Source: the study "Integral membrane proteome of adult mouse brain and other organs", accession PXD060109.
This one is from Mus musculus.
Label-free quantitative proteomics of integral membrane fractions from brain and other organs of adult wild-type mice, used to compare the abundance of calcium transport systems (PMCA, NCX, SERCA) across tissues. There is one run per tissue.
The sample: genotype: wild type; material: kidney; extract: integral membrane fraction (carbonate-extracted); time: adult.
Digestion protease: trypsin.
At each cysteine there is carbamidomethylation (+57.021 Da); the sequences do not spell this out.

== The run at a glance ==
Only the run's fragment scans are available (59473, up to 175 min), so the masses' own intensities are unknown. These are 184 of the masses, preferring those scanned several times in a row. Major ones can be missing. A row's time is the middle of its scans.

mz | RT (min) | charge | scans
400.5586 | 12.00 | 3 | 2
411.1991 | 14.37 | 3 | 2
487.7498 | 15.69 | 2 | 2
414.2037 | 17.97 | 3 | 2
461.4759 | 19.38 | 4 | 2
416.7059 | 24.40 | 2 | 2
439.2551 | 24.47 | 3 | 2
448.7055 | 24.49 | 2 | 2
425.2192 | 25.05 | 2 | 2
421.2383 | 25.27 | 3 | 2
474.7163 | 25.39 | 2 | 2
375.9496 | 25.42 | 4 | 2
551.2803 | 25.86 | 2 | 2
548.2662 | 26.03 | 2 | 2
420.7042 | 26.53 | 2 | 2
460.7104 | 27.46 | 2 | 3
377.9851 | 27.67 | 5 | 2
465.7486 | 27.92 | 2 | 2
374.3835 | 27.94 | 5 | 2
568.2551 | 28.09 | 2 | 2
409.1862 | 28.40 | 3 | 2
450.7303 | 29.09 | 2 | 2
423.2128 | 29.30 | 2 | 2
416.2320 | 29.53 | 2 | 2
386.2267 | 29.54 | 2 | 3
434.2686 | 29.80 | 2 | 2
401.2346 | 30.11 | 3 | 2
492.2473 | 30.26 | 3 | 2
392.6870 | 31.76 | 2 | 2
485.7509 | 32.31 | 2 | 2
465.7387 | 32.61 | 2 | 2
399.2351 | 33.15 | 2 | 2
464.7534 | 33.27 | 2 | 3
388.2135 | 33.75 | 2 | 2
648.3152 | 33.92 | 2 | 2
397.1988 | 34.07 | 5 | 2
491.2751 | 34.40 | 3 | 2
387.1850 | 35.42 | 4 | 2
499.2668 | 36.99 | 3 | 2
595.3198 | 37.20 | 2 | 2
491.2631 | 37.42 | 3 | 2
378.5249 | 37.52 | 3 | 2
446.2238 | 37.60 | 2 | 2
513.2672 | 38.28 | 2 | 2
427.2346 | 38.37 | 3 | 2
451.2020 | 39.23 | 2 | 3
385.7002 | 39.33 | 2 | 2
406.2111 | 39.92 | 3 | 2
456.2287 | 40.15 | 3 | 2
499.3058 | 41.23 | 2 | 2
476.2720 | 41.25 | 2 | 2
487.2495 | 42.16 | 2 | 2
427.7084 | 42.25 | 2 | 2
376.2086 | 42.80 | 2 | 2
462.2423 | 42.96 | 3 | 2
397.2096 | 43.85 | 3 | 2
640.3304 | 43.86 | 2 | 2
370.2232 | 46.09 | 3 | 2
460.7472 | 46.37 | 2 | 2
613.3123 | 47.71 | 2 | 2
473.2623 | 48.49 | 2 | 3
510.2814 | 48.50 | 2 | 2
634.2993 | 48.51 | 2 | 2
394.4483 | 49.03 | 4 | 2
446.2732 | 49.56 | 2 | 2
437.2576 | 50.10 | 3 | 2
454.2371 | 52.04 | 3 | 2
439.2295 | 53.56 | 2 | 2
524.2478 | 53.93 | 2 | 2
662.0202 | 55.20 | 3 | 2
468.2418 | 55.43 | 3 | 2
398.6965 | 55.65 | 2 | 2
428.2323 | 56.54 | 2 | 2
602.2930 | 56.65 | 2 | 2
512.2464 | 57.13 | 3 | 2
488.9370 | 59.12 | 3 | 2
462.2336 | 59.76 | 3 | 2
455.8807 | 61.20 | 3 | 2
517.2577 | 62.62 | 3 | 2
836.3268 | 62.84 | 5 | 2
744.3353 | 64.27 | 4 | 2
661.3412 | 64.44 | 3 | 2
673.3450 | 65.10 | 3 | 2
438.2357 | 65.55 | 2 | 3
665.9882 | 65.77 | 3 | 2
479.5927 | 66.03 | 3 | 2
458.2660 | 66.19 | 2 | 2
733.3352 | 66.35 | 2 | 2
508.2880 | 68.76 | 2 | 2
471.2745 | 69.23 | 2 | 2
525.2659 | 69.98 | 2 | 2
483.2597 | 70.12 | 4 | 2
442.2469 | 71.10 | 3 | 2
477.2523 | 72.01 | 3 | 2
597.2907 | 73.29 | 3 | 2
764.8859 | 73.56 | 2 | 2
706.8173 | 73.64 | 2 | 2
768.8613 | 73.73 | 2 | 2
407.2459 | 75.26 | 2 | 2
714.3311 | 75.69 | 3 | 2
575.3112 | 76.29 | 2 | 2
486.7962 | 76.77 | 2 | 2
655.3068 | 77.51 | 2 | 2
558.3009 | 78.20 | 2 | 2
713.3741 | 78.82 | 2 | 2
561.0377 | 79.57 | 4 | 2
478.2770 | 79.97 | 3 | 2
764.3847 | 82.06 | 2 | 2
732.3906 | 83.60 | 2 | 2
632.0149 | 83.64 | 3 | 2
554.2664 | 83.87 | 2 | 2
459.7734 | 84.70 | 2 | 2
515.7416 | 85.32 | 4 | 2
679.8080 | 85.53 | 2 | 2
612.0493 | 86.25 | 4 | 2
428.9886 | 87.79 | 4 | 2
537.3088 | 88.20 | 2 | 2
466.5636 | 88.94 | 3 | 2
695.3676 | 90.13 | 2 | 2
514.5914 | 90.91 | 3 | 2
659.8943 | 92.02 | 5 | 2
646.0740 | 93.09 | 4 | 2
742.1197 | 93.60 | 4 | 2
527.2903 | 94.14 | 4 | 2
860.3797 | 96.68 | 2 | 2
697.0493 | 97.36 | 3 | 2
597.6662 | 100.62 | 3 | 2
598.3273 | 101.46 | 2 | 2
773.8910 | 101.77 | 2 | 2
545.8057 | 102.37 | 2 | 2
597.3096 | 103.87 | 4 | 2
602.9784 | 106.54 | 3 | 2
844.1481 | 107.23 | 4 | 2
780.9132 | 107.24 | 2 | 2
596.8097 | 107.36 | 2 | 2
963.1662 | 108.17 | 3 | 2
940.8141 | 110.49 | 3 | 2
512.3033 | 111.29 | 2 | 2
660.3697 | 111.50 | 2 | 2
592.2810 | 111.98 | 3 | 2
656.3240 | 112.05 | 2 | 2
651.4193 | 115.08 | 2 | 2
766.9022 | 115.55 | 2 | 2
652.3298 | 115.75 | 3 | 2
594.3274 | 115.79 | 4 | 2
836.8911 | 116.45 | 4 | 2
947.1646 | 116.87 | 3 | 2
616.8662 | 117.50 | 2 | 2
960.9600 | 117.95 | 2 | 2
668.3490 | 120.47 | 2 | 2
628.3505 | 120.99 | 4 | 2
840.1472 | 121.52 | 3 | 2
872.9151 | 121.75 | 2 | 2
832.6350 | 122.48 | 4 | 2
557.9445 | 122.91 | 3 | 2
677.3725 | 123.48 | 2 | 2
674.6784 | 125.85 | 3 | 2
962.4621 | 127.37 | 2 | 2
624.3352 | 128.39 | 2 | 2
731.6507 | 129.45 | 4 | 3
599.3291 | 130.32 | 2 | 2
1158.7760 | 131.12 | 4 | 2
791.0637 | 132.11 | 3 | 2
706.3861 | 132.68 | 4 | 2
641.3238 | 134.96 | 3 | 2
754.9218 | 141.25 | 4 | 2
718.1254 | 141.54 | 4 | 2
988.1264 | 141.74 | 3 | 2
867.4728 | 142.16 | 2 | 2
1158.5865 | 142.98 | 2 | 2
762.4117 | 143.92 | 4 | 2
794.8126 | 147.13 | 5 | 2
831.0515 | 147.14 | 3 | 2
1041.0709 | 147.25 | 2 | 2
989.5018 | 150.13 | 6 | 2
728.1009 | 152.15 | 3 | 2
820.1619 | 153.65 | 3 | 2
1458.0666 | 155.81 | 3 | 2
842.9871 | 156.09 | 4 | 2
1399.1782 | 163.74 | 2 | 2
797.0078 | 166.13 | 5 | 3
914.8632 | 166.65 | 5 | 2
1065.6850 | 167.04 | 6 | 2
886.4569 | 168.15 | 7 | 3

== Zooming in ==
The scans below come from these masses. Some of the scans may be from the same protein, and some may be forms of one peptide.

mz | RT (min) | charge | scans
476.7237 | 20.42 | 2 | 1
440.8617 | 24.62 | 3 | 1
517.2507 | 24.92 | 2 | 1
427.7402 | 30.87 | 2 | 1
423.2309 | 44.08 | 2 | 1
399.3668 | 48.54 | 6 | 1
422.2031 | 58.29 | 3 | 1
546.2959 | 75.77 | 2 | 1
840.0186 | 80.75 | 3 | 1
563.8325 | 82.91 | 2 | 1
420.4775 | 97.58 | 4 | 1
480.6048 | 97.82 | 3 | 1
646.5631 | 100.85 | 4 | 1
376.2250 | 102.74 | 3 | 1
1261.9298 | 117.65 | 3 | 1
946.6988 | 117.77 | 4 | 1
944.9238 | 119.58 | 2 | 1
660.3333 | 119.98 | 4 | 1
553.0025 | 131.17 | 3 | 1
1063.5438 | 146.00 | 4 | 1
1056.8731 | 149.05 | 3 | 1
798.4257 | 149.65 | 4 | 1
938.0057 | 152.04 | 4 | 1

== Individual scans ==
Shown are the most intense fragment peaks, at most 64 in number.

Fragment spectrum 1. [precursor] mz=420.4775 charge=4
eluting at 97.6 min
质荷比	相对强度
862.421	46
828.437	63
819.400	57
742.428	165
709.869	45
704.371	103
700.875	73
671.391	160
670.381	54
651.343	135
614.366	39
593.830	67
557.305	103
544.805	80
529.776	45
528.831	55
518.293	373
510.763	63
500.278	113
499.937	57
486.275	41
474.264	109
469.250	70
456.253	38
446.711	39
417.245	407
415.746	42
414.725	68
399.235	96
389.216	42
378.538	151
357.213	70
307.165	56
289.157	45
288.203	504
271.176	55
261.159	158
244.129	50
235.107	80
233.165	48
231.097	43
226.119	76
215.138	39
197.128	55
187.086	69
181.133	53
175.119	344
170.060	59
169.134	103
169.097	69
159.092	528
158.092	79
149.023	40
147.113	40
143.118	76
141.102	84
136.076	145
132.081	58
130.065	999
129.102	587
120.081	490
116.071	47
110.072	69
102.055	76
Call: LKDKEVDFWTELR
Conf.: probable, 90%
Source protein: Liver carboxylesterase 1 (Ces1, Q8VCC2)
Identified fragments:
- 102.055: Imm-E
- 120.081: Imm-F
- 158.092: y1-NH3
- 159.092: Imm-W
- 175.119: y1
- 271.176: y2-NH3
- 288.203: y2
- 357.213: b3
- 399.235: y3-H2O
- 414.725: b7^2
- 417.245: y3
- 500.278: y4-H2O
- 518.293: y4
- 704.371: y5

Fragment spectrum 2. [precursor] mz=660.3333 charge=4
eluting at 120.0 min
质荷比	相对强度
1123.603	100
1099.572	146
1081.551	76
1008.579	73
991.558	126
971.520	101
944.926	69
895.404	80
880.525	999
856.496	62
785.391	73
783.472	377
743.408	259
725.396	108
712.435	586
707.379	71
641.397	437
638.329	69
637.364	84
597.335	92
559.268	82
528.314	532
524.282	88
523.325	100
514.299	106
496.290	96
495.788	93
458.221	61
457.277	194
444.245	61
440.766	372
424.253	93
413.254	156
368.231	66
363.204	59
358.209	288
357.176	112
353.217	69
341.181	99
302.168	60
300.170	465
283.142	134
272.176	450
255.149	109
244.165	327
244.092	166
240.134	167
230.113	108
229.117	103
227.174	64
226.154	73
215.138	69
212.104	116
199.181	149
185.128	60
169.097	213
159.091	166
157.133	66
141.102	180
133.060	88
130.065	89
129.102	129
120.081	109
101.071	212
Call: LIPNAIQVCTDSEKHFFTSFGAR
Conf.: probable, 90%
Source protein: Protein Aster-B (Gramd1b, Q80TI0)
Identified fragments:
- 101.071: Imm-Q
- 120.081: Imm-F
- 199.181: a2
- 227.174: b2
- 357.176: y9^3
- 458.221: y8-NH3^2
- 638.329: y6
- 785.391: y7
- 895.404: y15^2
- 944.926: y16^2
Another precursor seems to contribute: WLITTQLDQPAAIAVNPK (3+, m/z 660.37): y2 244.165, b2 300.170, y3 358.209, b3 413.254, y4 457.277, b4 514.299, y5 528.314, y6 641.397, y7 712.435, b6 743.408, y8 783.472, y9 880.525, b8 971.520, y10 1008.579, b9 1099.572, y11 1123.603

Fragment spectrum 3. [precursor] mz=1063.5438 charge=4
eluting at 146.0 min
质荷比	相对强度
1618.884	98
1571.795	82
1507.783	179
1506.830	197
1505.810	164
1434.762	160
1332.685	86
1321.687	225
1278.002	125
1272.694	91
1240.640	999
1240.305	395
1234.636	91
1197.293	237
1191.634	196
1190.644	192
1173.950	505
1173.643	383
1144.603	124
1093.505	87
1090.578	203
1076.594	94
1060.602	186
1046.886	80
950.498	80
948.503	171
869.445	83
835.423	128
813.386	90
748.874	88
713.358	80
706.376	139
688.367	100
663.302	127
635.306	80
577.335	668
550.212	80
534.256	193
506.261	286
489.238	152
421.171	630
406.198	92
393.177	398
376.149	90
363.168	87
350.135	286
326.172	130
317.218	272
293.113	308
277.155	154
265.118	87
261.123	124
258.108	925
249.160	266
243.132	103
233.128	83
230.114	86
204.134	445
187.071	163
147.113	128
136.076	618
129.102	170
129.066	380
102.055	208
Call: AGEYIEASYMNLQRPYTVAIAGYALALMNKLEEPYLGK
Conf.: probable, 90%
Source protein: Complement C3 (C3, P01027)
Identified fragments:
- 102.055: Imm-E
- 129.066: b2
- 129.102: y1-H2O
- 136.076: Imm-Y
- 147.113: y1
- 187.071: internal GE
- 204.134: y2
- 230.114: a3
- 233.128: internal PY-CO
- 243.132: internal IE
- 249.160: internal YI-CO
- 258.108: b3
- 261.123: internal PY
- 265.118: internal YT
- 277.155: internal YI
- 293.113: internal EY
- 317.218: y3
- 350.135: internal GEY
- 363.168: internal AGYA
- 393.177: a4
- 406.198: internal EYI
- 421.171: b4
- 506.261: a5
- 534.256: b5
- 577.335: y5
- 635.306: a6
- 663.302: b6
- 688.367: y6-H2O
- 706.376: y6
- 835.423: y7
- 948.503: y8
- 1076.594: y9
- 1190.644: y10
- 1321.687: y11
- 1434.762: y12
- 1505.810: y13
- 1618.884: y14

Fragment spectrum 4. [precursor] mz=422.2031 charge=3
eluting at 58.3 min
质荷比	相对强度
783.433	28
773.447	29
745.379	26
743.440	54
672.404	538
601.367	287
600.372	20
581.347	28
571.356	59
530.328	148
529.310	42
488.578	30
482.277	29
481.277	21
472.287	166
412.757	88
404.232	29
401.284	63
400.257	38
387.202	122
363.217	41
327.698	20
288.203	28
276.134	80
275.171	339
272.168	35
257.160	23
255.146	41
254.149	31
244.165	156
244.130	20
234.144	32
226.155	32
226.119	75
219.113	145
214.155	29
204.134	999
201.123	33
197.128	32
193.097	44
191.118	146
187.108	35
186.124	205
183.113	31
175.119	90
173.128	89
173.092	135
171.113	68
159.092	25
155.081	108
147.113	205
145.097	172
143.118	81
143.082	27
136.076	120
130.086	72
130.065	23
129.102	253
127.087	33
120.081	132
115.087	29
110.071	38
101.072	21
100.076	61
Call: TTHLWNDYSK
Conf.: uncertain, 60%
Source protein: Mitochondrial ubiquitin ligase activator of NFKB 1 (Mul1, Q8VCM5), if the peptide is right
Identified fragments:
- 110.071: Imm-H
- 129.102: y1-H2O
- 130.086: y1-NH3
- 136.076: Imm-Y
- 147.113: y1
- 159.092: Imm-W
- 234.144: y2

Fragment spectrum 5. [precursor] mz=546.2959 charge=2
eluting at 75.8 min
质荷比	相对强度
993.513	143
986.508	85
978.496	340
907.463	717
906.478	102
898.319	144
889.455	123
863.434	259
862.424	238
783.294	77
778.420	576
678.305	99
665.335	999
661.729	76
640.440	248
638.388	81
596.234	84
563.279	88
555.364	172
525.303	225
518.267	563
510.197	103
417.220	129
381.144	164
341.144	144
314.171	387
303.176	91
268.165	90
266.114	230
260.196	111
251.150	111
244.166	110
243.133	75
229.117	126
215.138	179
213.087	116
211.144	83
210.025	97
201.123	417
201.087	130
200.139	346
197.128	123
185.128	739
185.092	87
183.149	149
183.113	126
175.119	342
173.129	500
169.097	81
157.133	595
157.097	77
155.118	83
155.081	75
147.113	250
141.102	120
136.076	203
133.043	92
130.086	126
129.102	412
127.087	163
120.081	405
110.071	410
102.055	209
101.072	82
Call: LAELFTNQR
Conf.: secure, 99%
Source protein: Liver carboxylesterase 1 (Ces1, Q8VCC2)
Identified fragments:
- 101.072: Imm-Q
- 102.055: Imm-E
- 120.081: Imm-F
- 157.133: a2
- 175.119: y1
- 185.128: b2
- 201.087: internal AE
- 215.138: internal EL-CO
- 243.133: internal EL
- 303.176: y2
- 314.171: b3
- 417.220: y3
- 518.267: y4
- 665.335: y5
- 778.420: y6
- 889.455: y7-H2O
- 907.463: y7
- 978.496: y8

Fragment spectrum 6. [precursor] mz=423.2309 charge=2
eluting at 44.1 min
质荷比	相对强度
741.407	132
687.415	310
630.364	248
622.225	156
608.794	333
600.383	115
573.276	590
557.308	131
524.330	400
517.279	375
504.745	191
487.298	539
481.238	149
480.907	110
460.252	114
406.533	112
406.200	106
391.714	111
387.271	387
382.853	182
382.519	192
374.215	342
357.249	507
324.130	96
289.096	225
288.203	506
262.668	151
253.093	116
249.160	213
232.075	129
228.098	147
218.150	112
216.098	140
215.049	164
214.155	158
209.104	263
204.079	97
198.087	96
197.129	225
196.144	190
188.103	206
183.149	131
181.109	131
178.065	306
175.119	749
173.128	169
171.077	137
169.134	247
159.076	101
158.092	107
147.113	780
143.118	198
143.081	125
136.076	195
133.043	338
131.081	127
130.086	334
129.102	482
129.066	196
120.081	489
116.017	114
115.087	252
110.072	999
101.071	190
Call: NTLCPIK
Conf.: secure, 98%
Source protein: Organic solute transporter subunit alpha (Slc51a, Q8R000)
Identified fragments:
- 129.102: y1-H2O
- 130.086: y1-NH3
- 133.043: Imm-C(cam)
- 147.113: y1
- 188.103: a2
- 198.087: b2-H2O
- 216.098: b2
- 357.249: y3
- 517.279: y4
- 630.364: y5
Another precursor seems to contribute: ASSLLAQR (2+, m/z 423.25): b2 159.076, y1 175.119, y3 374.215, y4 487.298, y5 600.383, y6 687.415

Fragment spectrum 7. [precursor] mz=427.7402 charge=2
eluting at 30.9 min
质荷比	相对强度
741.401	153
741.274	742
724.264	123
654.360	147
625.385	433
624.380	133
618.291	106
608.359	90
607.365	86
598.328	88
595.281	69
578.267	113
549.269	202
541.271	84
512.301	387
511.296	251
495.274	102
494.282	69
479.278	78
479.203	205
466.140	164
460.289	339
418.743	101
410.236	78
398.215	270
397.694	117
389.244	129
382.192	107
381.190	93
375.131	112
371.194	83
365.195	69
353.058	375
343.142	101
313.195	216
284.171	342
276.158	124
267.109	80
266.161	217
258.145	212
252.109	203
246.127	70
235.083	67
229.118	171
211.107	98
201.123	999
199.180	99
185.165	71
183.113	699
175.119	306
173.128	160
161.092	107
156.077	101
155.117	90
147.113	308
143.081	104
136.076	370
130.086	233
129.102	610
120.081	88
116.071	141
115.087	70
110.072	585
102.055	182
Call: LSLQEHK
Conf.: secure, 98%
Source protein: Mitochondrial ubiquitin ligase activator of NFKB 1 (Mul1, Q8VCM5)
Identified fragments:
- 102.055: Imm-E
- 110.072: Imm-H
- 129.102: y1-H2O
- 130.086: y1-NH3
- 147.113: y1
- 173.128: a2
- 183.113: b2-H2O
- 201.123: b2
- 266.161: y2-H2O
- 284.171: y2
- 371.194: y6^2
- 541.271: y4
- 654.360: y5

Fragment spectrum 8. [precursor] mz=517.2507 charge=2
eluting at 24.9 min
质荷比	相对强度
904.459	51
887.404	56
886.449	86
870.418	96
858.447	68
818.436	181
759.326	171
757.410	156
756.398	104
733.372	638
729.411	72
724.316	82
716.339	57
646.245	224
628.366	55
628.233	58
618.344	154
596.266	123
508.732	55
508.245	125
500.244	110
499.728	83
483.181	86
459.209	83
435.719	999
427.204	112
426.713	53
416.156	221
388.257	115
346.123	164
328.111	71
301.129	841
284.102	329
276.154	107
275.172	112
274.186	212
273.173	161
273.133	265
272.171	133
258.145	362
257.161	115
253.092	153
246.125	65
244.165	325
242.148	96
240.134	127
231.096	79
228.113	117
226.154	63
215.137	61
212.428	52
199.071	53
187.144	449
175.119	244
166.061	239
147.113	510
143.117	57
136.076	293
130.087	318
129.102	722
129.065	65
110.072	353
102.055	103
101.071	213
Call: YHDTELQK
Conf.: secure, 99%
Source protein: Protein Aster-B (Gramd1b, Q80TI0)
Identified fragments:
- 101.071: Imm-Q
- 102.055: Imm-E
- 110.072: Imm-H
- 129.102: y1-H2O
- 130.087: y1-NH3
- 136.076: Imm-Y
- 147.113: y1
- 231.096: internal TE
- 242.148: internal LQ
- 253.092: internal HD
- 257.161: y2-H2O
- 258.145: y2-NH3
- 273.133: a2
- 275.172: y2
- 301.129: b2
- 328.111: internal DTE-H2O
- 346.123: internal DTE
- 388.257: y3
- 416.156: b3
- 426.713: y7-H2O^2
- 427.204: y7-NH3^2
- 435.719: y7^2
- 459.209: internal DTEL
- 483.181: internal HDTE
- 508.245: prec-H2O^2
- 508.732: prec-NH3^2
- 618.344: y5
- 628.233: b5-H2O
- 646.245: b5
- 716.339: y6-NH3
- 733.372: y6
- 759.326: b6

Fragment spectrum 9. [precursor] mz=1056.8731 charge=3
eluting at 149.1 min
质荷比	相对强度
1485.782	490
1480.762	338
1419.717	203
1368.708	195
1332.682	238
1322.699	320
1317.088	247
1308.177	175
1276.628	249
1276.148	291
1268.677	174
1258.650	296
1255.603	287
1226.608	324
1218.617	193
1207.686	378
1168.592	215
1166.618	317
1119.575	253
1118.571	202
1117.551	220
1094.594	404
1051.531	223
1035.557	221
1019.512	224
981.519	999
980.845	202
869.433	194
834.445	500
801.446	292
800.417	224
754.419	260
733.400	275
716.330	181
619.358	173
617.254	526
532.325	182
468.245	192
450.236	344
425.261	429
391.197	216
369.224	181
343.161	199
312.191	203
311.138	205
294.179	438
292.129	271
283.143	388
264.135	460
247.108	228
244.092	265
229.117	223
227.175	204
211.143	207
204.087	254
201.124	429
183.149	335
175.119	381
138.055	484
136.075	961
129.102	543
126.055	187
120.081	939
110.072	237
Call: QYVNEVFNFSVDKLYDLLFTNSPFLR
Conf.: secure, 99%
Source protein: Protein Aster-B (Gramd1b, Q80TI0)
Identified fragments:
- 120.081: Imm-F
- 136.075: Imm-Y
- 175.119: y1
- 201.124: internal EV-CO
- 227.175: internal LL
- 229.117: internal EV
- 244.092: internal NE
- 264.135: a2
- 292.129: b2
- 343.161: internal VNE
- 391.197: b3
- 532.325: y4
- 617.254: b5-NH3
- 619.358: y5
- 716.330: b6-NH3
- 733.400: y6
- 834.445: y7
- 981.519: y8
- 1094.594: y9
- 1207.686: y10
- 1218.617: b20^2
- 1322.699: y11
- 1332.682: y22^2
- 1485.782: y12

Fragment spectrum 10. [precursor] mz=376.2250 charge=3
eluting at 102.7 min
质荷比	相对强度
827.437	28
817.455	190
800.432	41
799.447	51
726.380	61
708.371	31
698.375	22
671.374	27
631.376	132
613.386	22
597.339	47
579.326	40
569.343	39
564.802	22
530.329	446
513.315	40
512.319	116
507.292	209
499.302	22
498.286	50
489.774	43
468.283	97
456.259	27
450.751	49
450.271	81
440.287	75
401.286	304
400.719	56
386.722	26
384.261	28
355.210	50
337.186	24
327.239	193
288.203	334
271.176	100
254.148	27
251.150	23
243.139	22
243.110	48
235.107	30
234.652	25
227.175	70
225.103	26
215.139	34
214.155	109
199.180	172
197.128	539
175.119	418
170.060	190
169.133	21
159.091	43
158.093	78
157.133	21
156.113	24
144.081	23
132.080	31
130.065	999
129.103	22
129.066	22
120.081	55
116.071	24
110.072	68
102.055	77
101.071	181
Call: IEIQNQLLR
Conf.: secure, 98%
Source protein: Dysferlin (Dysf, Q9ESD7)
Identified fragments:
- 101.071: Imm-Q
- 102.055: Imm-E
- 158.093: y1-NH3
- 175.119: y1
- 215.139: a2
- 243.139: b2
- 271.176: y2-NH3
- 288.203: y2
- 384.261: y3-NH3
- 401.286: y3
- 498.286: y8-H2O^2
- 507.292: y8^2
- 512.319: y4-NH3
- 708.371: b6-H2O
- 726.380: b6

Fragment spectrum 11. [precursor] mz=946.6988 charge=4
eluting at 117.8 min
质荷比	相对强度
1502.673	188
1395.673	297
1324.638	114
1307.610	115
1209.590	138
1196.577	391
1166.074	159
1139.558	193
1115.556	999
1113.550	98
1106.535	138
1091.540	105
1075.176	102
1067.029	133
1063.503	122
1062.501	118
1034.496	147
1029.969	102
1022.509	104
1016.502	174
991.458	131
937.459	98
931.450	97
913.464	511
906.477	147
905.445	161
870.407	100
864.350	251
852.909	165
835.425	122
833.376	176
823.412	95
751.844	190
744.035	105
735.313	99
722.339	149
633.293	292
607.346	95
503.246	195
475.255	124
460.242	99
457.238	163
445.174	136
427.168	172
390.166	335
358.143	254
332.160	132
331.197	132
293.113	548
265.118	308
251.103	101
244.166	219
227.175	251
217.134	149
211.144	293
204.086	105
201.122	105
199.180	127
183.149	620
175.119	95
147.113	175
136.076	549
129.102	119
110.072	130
Call: YEPIPFSASMNESTPTGITDHIAQGPEPNLEESPK
Conf.: secure, 99%
Source protein: OCIA domain-containing protein 1 (Ociad1, Q9CRD0)
Identified fragments:
- 110.072: Imm-H
- 129.102: y1-H2O
- 136.076: Imm-Y
- 147.113: y1
- 183.149: internal PI-CO
- 211.144: internal PI
- 244.166: y2
- 265.118: a2
- 293.113: b2
- 331.197: y3
- 332.160: internal PFS
- 390.166: b3
- 457.238: y8^2
- 460.242: y4
- 475.255: a4
- 503.246: b4
- 744.035: y21^3
- 823.412: y15^2
- 905.445: b8
- 913.464: y8
- 931.450: y17^2
- 1016.502: y19^2
- 1067.029: y20^2
- 1115.556: y21^2
- 1139.558: y10
- 1166.074: y22^2
- 1196.577: y11
- 1209.590: y23^2
- 1307.610: y12-NH3
- 1324.638: y12
- 1395.673: y13

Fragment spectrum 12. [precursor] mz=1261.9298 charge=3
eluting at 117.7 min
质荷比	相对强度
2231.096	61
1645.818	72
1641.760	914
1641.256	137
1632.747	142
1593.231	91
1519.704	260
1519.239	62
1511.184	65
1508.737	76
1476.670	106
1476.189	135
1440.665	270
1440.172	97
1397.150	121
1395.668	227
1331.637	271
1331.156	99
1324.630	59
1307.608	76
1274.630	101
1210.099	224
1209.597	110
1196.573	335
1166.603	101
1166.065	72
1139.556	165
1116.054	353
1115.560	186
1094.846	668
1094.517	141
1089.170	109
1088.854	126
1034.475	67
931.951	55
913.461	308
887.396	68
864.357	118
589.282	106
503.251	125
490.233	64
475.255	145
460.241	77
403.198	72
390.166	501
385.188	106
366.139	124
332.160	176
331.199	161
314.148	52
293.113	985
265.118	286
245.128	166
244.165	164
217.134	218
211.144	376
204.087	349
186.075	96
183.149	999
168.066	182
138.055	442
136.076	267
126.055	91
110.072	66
Same neutral mass as scan 11, at another charge and at about the same time. The peaks in common include that scan's y8, y10, y11, y12, y13, y21^2, y22^2 and y23^2.
Call: YEPIPFSASMNESTPTGITDHIAQGPEPNLEESPK
Conf.: secure, 99%
Source protein: OCIA domain-containing protein 1 (Ociad1, Q9CRD0)
Identified fragments:
- 110.072: Imm-H
- 136.076: Imm-Y
- 244.165: y2
- 265.118: a2
- 293.113: b2
- 314.148: internal PFS-H2O
- 331.199: y3
- 332.160: internal PFS
- 390.166: b3
- 403.198: internal PFSA
- 460.241: y4
- 475.255: a4
- 490.233: internal PFSAS
- 503.251: b4
- 589.282: y5
- 913.461: y8
- 1115.560: y21^2
- 1116.054: y21^2 M+1
- 1139.556: y10
- 1166.065: y22^2
- 1196.573: y11
- 1209.597: y23^2
- 1210.099: y23^2 M+1
- 1307.608: y12-NH3
- 1324.630: y12
- 1331.156: y25^2
- 1395.668: y13
- 1440.172: y27^2
- 1440.665: y27^2 M+1
- 1476.189: b28-NH3^2
- 1508.737: y14
- 1632.747: y31-NH3^2
- 1641.256: y31^2
- 1645.818: y15

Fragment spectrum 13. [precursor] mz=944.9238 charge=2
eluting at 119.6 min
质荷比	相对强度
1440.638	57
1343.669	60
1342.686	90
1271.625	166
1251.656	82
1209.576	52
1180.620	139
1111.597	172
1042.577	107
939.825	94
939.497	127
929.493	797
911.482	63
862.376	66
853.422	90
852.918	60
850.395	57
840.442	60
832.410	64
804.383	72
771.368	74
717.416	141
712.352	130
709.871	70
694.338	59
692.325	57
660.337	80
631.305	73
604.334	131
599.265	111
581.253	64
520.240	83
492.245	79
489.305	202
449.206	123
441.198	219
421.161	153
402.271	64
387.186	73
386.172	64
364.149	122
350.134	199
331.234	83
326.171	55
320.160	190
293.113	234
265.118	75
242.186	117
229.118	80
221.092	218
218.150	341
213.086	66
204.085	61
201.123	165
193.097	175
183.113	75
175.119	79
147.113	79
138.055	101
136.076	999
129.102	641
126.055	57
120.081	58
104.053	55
Call: VGYEACS[+79.9663]LPDLDSALKA
Conf.: secure, 99%
Source protein: Organic solute transporter subunit alpha (Slc51a, Q8R000)
Identified fragments:
- 129.102: a2
- 136.076: Imm-Y
- 193.097: internal GY-CO
- 201.123: y2-NH3
- 213.086: internal PD
- 218.150: y2
- 221.092: internal GY
- 229.118: internal DL
- 242.186: internal LK
- 265.118: internal YE-CO
- 293.113: internal YE
- 320.160: b3
- 326.171: internal LPD
- 331.234: y3
- 350.134: internal GYE
- 364.149: internal YEA
- 387.186: internal LDSA
- 402.271: y4
- 441.198: internal PDLD
- 449.206: b4
- 489.305: y5
- 492.245: a5
- 520.240: b5
- 599.265: internal PDLDSA
- 604.334: y6
- 717.416: y7
- 862.376: b8-H3PO4
- 911.482: y9-H2O
- 929.493: y9
- 1042.577: y10
- 1111.597: y11-H3PO4
- 1209.576: y11
- 1271.625: y12-H3PO4
- 1440.638: y13

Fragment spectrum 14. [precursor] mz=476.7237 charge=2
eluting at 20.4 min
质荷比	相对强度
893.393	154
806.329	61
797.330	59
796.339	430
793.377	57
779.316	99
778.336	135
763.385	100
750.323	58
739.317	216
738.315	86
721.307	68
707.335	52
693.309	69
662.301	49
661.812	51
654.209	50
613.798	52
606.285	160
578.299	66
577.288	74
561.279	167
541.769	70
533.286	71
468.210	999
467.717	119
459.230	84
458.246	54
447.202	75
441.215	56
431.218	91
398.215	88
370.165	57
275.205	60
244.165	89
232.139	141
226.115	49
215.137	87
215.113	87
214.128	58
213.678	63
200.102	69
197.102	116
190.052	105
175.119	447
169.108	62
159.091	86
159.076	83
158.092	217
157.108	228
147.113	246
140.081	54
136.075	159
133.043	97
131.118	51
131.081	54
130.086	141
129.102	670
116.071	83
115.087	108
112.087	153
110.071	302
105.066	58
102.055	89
Call: RGPSYCGR
Conf.: secure, 99%
Source protein: Dysferlin (Dysf, Q9ESD7)
Identified fragments:
- 112.087: Imm-R-NH3
- 133.043: Imm-C(cam)
- 136.075: Imm-Y
- 157.108: y1-H2O
- 158.092: y1-NH3
- 175.119: y1
- 197.102: b2-NH3
- 214.128: b2
- 215.113: y2-NH3
- 232.139: y2
- 370.165: y6^2
- 398.215: b4
- 467.717: prec-H2O^2
- 468.210: prec-NH3^2
- 533.286: a5
- 561.279: b5
- 693.309: a6
- 721.307: b6
- 739.317: y6
- 778.336: b7
- 779.316: y7-NH3
- 796.339: y7

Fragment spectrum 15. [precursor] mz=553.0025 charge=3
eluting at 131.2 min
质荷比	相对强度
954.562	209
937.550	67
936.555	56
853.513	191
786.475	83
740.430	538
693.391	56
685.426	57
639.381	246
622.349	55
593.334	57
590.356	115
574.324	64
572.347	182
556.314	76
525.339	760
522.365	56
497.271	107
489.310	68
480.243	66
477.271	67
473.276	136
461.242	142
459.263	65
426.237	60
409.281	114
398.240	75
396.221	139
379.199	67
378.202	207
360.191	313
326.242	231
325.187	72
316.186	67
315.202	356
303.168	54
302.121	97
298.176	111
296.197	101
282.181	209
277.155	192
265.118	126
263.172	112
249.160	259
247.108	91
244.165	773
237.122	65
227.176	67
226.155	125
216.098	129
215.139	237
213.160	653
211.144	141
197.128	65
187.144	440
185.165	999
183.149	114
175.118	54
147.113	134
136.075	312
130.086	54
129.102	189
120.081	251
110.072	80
Call: VILYTITLTNPLAPK
Conf.: secure, 99%
Source protein: Protein Aster-B (Gramd1b, Q80TI0)
Identified fragments:
- 129.102: y1-H2O
- 130.086: y1-NH3
- 136.075: Imm-Y
- 147.113: y1
- 183.149: internal PL-CO
- 185.165: a2
- 187.144: internal TI-CO
- 197.128: internal TI-H2O
- 211.144: internal PL
- 213.160: b2
- 215.139: internal TI
- 216.098: internal TN
- 226.155: y2-H2O
- 227.176: internal IL
- 237.122: internal YT-CO
- 244.165: y2
- 247.108: internal YT-H2O
- 249.160: internal LY-CO
- 263.172: y5^2
- 265.118: internal YT
- 277.155: internal LY
- 282.181: internal PLA
- 298.176: y3-NH3
- 315.202: y3
- 316.186: internal TIT
- 325.187: internal NPL
- 326.242: b3
- 360.191: internal LYT-H2O
- 378.202: internal LYT
- 396.221: internal NPLA
- 426.237: internal LTNP
- 489.310: b4
- 525.339: y5
- 572.347: b5-H2O
- 590.356: b5
- 622.349: y6-NH3
- 639.381: y6
- 685.426: b6-H2O
- 740.430: y7
- 786.475: b7-H2O
- 853.513: y8
- 936.555: y9-H2O
- 937.550: y9-H2O M+1
- 954.562: y9

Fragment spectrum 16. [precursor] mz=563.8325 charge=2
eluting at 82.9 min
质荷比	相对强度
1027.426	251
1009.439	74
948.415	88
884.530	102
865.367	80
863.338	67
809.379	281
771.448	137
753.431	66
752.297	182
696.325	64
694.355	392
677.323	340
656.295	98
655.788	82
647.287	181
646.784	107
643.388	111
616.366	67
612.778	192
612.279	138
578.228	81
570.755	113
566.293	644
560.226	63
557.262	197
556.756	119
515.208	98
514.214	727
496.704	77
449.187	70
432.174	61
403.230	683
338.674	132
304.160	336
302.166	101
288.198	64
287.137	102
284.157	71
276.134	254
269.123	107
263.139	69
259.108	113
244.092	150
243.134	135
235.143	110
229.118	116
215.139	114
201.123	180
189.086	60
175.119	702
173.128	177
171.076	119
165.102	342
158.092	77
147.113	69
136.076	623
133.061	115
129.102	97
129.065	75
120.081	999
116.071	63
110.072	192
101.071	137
Call: IEIQNQLLR
Conf.: probable, 90%
Source protein: Dysferlin (Dysf, Q9ESD7)
Identified fragments:
- 101.071: Imm-Q
- 158.092: y1-NH3
- 175.119: y1
- 215.139: a2
- 243.134: b2
- 643.388: y5
- 771.448: y6
- 884.530: y7
Another precursor seems to contribute: FQSSHHSTDITSLDQYVER (4+, m/z 563.27): b2 276.134, y2 304.160, y3 403.230, y4 566.293, y5 694.355, y6 809.379, b9 1027.426

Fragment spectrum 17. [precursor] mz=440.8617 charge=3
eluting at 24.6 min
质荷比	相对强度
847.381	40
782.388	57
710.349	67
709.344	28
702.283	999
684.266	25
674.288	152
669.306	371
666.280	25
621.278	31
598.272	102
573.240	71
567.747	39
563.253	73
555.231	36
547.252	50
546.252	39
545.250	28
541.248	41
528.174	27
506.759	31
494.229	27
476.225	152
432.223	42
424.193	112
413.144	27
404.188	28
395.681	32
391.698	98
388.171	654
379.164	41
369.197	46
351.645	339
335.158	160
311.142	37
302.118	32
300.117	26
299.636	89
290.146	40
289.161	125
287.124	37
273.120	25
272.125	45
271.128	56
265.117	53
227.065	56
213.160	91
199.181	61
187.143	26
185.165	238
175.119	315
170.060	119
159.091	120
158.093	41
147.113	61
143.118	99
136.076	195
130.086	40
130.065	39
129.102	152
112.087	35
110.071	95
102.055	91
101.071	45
Call: unknown

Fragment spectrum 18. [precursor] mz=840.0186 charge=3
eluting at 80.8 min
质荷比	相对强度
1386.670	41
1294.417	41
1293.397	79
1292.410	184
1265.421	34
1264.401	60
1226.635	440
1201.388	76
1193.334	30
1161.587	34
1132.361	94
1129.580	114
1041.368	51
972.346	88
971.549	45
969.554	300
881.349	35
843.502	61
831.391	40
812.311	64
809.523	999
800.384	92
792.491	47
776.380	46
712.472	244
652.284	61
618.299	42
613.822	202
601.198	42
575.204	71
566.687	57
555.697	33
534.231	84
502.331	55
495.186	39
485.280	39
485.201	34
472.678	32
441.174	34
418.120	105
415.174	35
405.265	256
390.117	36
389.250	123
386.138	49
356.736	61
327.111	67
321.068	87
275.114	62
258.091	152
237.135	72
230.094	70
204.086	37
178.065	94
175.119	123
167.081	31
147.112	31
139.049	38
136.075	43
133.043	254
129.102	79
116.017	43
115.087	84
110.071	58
Call: VHTGPCCCCCPCCPPLILTR
Conf.: secure, 99%
Source protein: Organic solute transporter subunit alpha (Slc51a, Q8R000)
Identified fragments:
- 110.071: Imm-H
- 133.043: Imm-C(cam)
- 175.119: y1
- 230.094: internal PC-CO
- 237.135: b2
- 258.091: internal PC
- 321.068: internal CC
- 356.736: y6^2
- 389.250: y3
- 405.265: y7^2
- 418.120: internal PCC
- 485.280: y8^2
- 502.331: y4
- 566.687: b9^2
- 613.822: y10^2
- 652.284: b6
- 712.472: y6
- 792.491: y7-NH3
- 809.523: y7
- 812.311: b7
- 969.554: y8
- 972.346: b8
- 1129.580: y9
- 1226.635: y10
- 1292.410: b10
- 1386.670: y11

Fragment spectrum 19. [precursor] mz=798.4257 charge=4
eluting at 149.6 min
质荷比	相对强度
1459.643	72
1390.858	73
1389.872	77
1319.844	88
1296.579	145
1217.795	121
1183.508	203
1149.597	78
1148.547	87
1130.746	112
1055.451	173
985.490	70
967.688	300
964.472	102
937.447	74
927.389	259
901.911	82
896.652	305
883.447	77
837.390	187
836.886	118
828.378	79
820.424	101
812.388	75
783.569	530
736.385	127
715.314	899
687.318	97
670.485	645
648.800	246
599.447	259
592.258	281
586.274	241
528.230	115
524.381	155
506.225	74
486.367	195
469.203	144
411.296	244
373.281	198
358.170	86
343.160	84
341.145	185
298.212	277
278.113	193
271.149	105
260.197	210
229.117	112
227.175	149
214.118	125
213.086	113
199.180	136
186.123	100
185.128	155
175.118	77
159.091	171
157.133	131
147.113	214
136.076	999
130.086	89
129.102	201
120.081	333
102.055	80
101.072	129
Call: NRWEEPDQQLYNVEATSYALLALLLLK
Conf.: secure, 99%
Source protein: Complement C3 (C3, P01027)
Identified fragments:
- 101.072: Imm-Q
- 102.055: Imm-E
- 129.102: y1-H2O
- 130.086: y1-NH3
- 136.076: Imm-Y
- 147.113: y1
- 157.133: internal AL-CO
- 159.091: Imm-W
- 185.128: internal AL
- 186.123: internal NV-CO
- 199.180: internal LL-CO
- 213.086: internal PD
- 214.118: internal NV
- 227.175: internal LL
- 229.117: b3^2
- 260.197: y2
- 271.149: b2
- 278.113: internal YN
- 298.212: internal ALL
- 341.145: internal PDQ
- 343.160: internal NVE
- 373.281: y3
- 411.296: internal LLAL
- 469.203: internal PDQQ
- 486.367: y4
- 506.225: internal YNVE
- 528.230: b8^2
- 586.274: b4
- 592.258: b9^2
- 599.447: y5
- 648.800: b10^2
- 670.485: y6
- 687.318: a5
- 715.314: b5
- 783.569: y7
- 828.378: b13-NH3^2
- 836.886: b13^2
- 837.390: b13^2 M+1
- 896.652: y8
- 927.389: b7
- 967.688: y9
- 1055.451: b8
- 1130.746: y10
- 1183.508: b9
- 1389.872: y13

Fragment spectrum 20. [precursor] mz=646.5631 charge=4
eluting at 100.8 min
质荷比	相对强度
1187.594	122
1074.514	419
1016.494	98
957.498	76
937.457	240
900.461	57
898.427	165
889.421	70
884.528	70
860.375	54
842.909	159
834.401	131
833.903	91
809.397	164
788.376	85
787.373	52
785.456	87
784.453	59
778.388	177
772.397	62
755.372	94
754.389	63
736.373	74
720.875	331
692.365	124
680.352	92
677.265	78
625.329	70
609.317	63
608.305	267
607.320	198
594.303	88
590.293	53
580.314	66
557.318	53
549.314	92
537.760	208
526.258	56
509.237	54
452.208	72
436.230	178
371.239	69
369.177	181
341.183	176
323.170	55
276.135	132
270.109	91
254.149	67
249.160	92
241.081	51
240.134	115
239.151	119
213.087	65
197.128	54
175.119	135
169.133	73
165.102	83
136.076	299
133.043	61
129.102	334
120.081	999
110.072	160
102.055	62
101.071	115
Call: [-17.0265]-QKP[+15.9949]DGVFQEDGPVIHQEMIGGFR
Conf.: uncertain, 50%
Other candidates: [-17.0265]-QKPDGVFQEDGP[+15.9949]VIHQEMIGGFR (uncertain, 50%)
Localization is not certain.
Source protein: Complement C3 (C3, P01027)
Identified fragments for the leading candidate:
- 101.071: Imm-Q
- 102.055: Imm-E
- 110.072: Imm-H
- 120.081: Imm-F
- 169.133: internal PV-CO
- 175.119: y1
- 197.128: internal PV
- 240.134: b2
- 254.149: internal GPV
- 270.109: internal DGP
- 276.135: internal FQ
- 369.177: internal DGPV
- 436.230: y4
- 537.760: y9^2
- 549.314: y5
- 594.303: y10^2
- 680.352: y6
- 692.365: y12^2
- 720.875: y13^2
- 778.388: y14^2
- 809.397: y7
- 833.903: y15-H2O^2
- 834.401: y15-NH3^2
- 842.909: y15^2
- 898.427: y16-NH3^2
- 937.457: y8
- 1074.514: y9
- 1187.594: y10

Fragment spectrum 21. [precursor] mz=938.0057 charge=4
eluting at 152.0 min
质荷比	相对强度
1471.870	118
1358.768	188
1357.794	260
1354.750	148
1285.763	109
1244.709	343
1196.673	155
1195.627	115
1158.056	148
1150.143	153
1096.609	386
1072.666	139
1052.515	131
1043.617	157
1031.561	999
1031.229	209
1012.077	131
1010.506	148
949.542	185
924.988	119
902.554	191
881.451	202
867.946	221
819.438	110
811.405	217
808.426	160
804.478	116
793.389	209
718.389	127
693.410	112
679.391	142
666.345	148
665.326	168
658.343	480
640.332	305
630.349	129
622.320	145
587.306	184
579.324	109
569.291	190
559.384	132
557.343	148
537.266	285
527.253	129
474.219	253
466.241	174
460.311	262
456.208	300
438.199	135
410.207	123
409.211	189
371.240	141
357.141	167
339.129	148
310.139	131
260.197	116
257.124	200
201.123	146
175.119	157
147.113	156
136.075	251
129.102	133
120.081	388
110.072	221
Call: N[+0.9840]GTTVLAPPDVQQQYLSSIQHLLGDGLTELVTVIK
Conf.: probable, 90%
Source protein: Peroxisomal biogenesis factor 3 (Pex3, Q9QXY9)
Identified fragments:
- 110.072: Imm-H
- 129.102: y1-H2O
- 136.075: Imm-Y
- 147.113: y1
- 260.197: y2
- 310.139: internal PPD
- 357.141: b4-H2O
- 409.211: internal PPDV
- 456.208: b5-H2O
- 460.311: y4
- 466.241: internal SIQH
- 474.219: b5
- 537.266: internal PPDVQ
- 559.384: y5
- 569.291: b6-H2O
- 587.306: b6
- 630.349: a7
- 640.332: b7-H2O
- 658.343: b7
- 665.326: internal PPDVQQ
- 679.391: y13^2
- 804.478: y15^2
- 902.554: y8
- 1012.077: y19^2
- 1031.229: y28^3
- 1072.666: y10
- 1150.143: y21^2
- 1244.709: y12
- 1357.794: y13

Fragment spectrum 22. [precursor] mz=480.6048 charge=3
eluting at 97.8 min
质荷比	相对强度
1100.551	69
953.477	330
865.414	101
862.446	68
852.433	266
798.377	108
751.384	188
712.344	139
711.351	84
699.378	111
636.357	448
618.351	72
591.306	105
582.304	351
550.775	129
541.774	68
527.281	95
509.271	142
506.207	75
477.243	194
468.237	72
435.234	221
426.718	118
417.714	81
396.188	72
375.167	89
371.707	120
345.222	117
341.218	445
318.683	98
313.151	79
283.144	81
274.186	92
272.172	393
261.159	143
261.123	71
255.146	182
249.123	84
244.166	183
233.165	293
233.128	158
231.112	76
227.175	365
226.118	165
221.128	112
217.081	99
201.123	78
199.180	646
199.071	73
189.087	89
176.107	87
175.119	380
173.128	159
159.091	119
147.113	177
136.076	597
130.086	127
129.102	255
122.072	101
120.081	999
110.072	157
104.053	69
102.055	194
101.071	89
Call: ILLFTTDGPHGLR
Conf.: secure, 99%
Source protein: Beta-galactosidase-1-like protein (Glb1l, Q8VC60)
Identified fragments:
- 110.072: Imm-H
- 120.081: Imm-F
- 175.119: y1
- 189.087: internal TD-CO
- 199.071: internal TD-H2O
- 199.180: a2
- 217.081: internal TD
- 221.128: internal FT-CO
- 227.175: b2
- 231.112: internal FT-H2O
- 233.128: y4-NH3^2
- 233.165: internal LF-CO
- 249.123: internal FT
- 261.159: internal LF
- 318.683: y6^2
- 345.222: y3
- 417.714: y8-H2O^2
- 426.718: y8^2
- 468.237: y9-H2O^2
- 477.243: y9^2
- 541.774: y10-H2O^2
- 550.775: y10^2
- 636.357: y6
- 751.384: y7
- 852.433: y8
- 953.477: y9
- 1100.551: y10
Another precursor seems to contribute: IPQSTLSEFYPR (3+, m/z 479.92): y2 272.172, y3 435.234, b5 527.281, y4 582.304, y6 798.377

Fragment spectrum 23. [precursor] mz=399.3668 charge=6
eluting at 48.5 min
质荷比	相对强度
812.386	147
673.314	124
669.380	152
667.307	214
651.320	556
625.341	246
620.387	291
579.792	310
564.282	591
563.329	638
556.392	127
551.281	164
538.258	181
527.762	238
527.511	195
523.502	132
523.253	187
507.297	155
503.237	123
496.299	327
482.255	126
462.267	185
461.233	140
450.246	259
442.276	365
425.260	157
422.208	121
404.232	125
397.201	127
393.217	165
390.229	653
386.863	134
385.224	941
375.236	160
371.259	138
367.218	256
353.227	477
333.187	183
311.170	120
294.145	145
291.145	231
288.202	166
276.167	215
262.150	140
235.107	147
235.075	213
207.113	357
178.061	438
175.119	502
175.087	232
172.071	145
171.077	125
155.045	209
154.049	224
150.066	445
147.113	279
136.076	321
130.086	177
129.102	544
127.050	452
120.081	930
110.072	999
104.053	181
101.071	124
Call: IGNPLDRDTNHGPQNHEAHLR
Conf.: probable, 90%
Source protein: Cytosolic 10-formyltetrahydrofolate dehydrogenase (Aldh1l1, Q8R0Y6)
Identified fragments:
- 101.071: Imm-Q
- 110.072: Imm-H
- 175.119: y1
- 288.202: y2
- 386.863: y10^3
- 425.260: y3
- 496.299: y4
- 551.281: y9^2
- 579.792: y10^2
- 625.341: y5

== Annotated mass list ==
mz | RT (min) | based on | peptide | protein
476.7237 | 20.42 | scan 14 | RGPSYCGR | Dysf
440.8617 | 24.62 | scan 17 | no label | -
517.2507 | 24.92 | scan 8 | YHDTELQK | Gramd1b
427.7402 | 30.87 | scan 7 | LSLQEHK | Mul1
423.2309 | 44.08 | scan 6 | NTLCPIK | Slc51a
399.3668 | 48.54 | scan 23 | IGNPLDRDTNHGPQNHEAHLR | Aldh1l1
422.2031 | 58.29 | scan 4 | TTHLWNDYSK (uncertain) | Mul1, if the peptide is right
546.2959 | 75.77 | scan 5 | LAELFTNQR | Ces1
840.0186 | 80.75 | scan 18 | VHTGPCCCCCPCCPPLILTR | Slc51a
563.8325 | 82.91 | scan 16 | IEIQNQLLR | Dysf
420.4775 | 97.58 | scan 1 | LKDKEVDFWTELR | Ces1
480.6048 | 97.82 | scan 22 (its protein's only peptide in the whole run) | ILLFTTDGPHGLR | Glb1l (rests on one peptide)
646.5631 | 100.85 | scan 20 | [-17.0265]-QKP[+15.9949]DGVFQEDGPVIHQEMIGGFR (site uncertain) | C3
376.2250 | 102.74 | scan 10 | IEIQNQLLR | Dysf
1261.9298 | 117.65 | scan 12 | YEPIPFSASMNESTPTGITDHIAQGPEPNLEESPK | Ociad1
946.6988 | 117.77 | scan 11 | YEPIPFSASMNESTPTGITDHIAQGPEPNLEESPK | Ociad1
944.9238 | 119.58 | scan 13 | VGYEACS[+79.9663]LPDLDSALKA | Slc51a
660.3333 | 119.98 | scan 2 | LIPNAIQVCTDSEKHFFTSFGAR | Gramd1b
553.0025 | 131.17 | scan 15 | VILYTITLTNPLAPK | Gramd1b
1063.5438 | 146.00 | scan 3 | AGEYIEASYMNLQRPYTVAIAGYALALMNKLEEPYLGK | C3
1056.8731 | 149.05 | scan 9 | QYVNEVFNFSVDKLYDLLFTNSPFLR | Gramd1b
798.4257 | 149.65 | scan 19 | NRWEEPDQQLYNVEATSYALLALLLLK | C3
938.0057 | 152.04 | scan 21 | N[+0.9840]GTTVLAPPDVQQQYLSSIQHLLGDGLTELVTVIK | Pex3

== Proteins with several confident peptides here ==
- Scans 1 and 5: 2 peptides of Liver carboxylesterase 1 (Ces1, Q8VCC2). These scans cover residues 97-105 and 537-549 of its 565 residues.
- Scans 2, 8, 9 and 15: 4 peptides of Protein Aster-B (Gramd1b, Q80TI0). These scans cover residues 167-189, 375-400, 427-441 and 688-695 of its 738 residues.
- Scans 3, 19 and 20: 3 peptides of Complement C3 (C3, P01027). These scans cover residues 1112-1134, 1172-1209 and 1218-1244 of its 1663 residues.
- Scans 6, 13 and 18: 3 peptides of Organic solute transporter subunit alpha (Slc51a, Q8R000). These scans cover residues 78-84, 155-174 and 324-340 of its 340 residues.
- Scans 10, 14 and 16: 2 peptides of Dysferlin (Dysf, Q9ESD7). These scans cover residues 682-690 and 829-836 of its 2090 residues.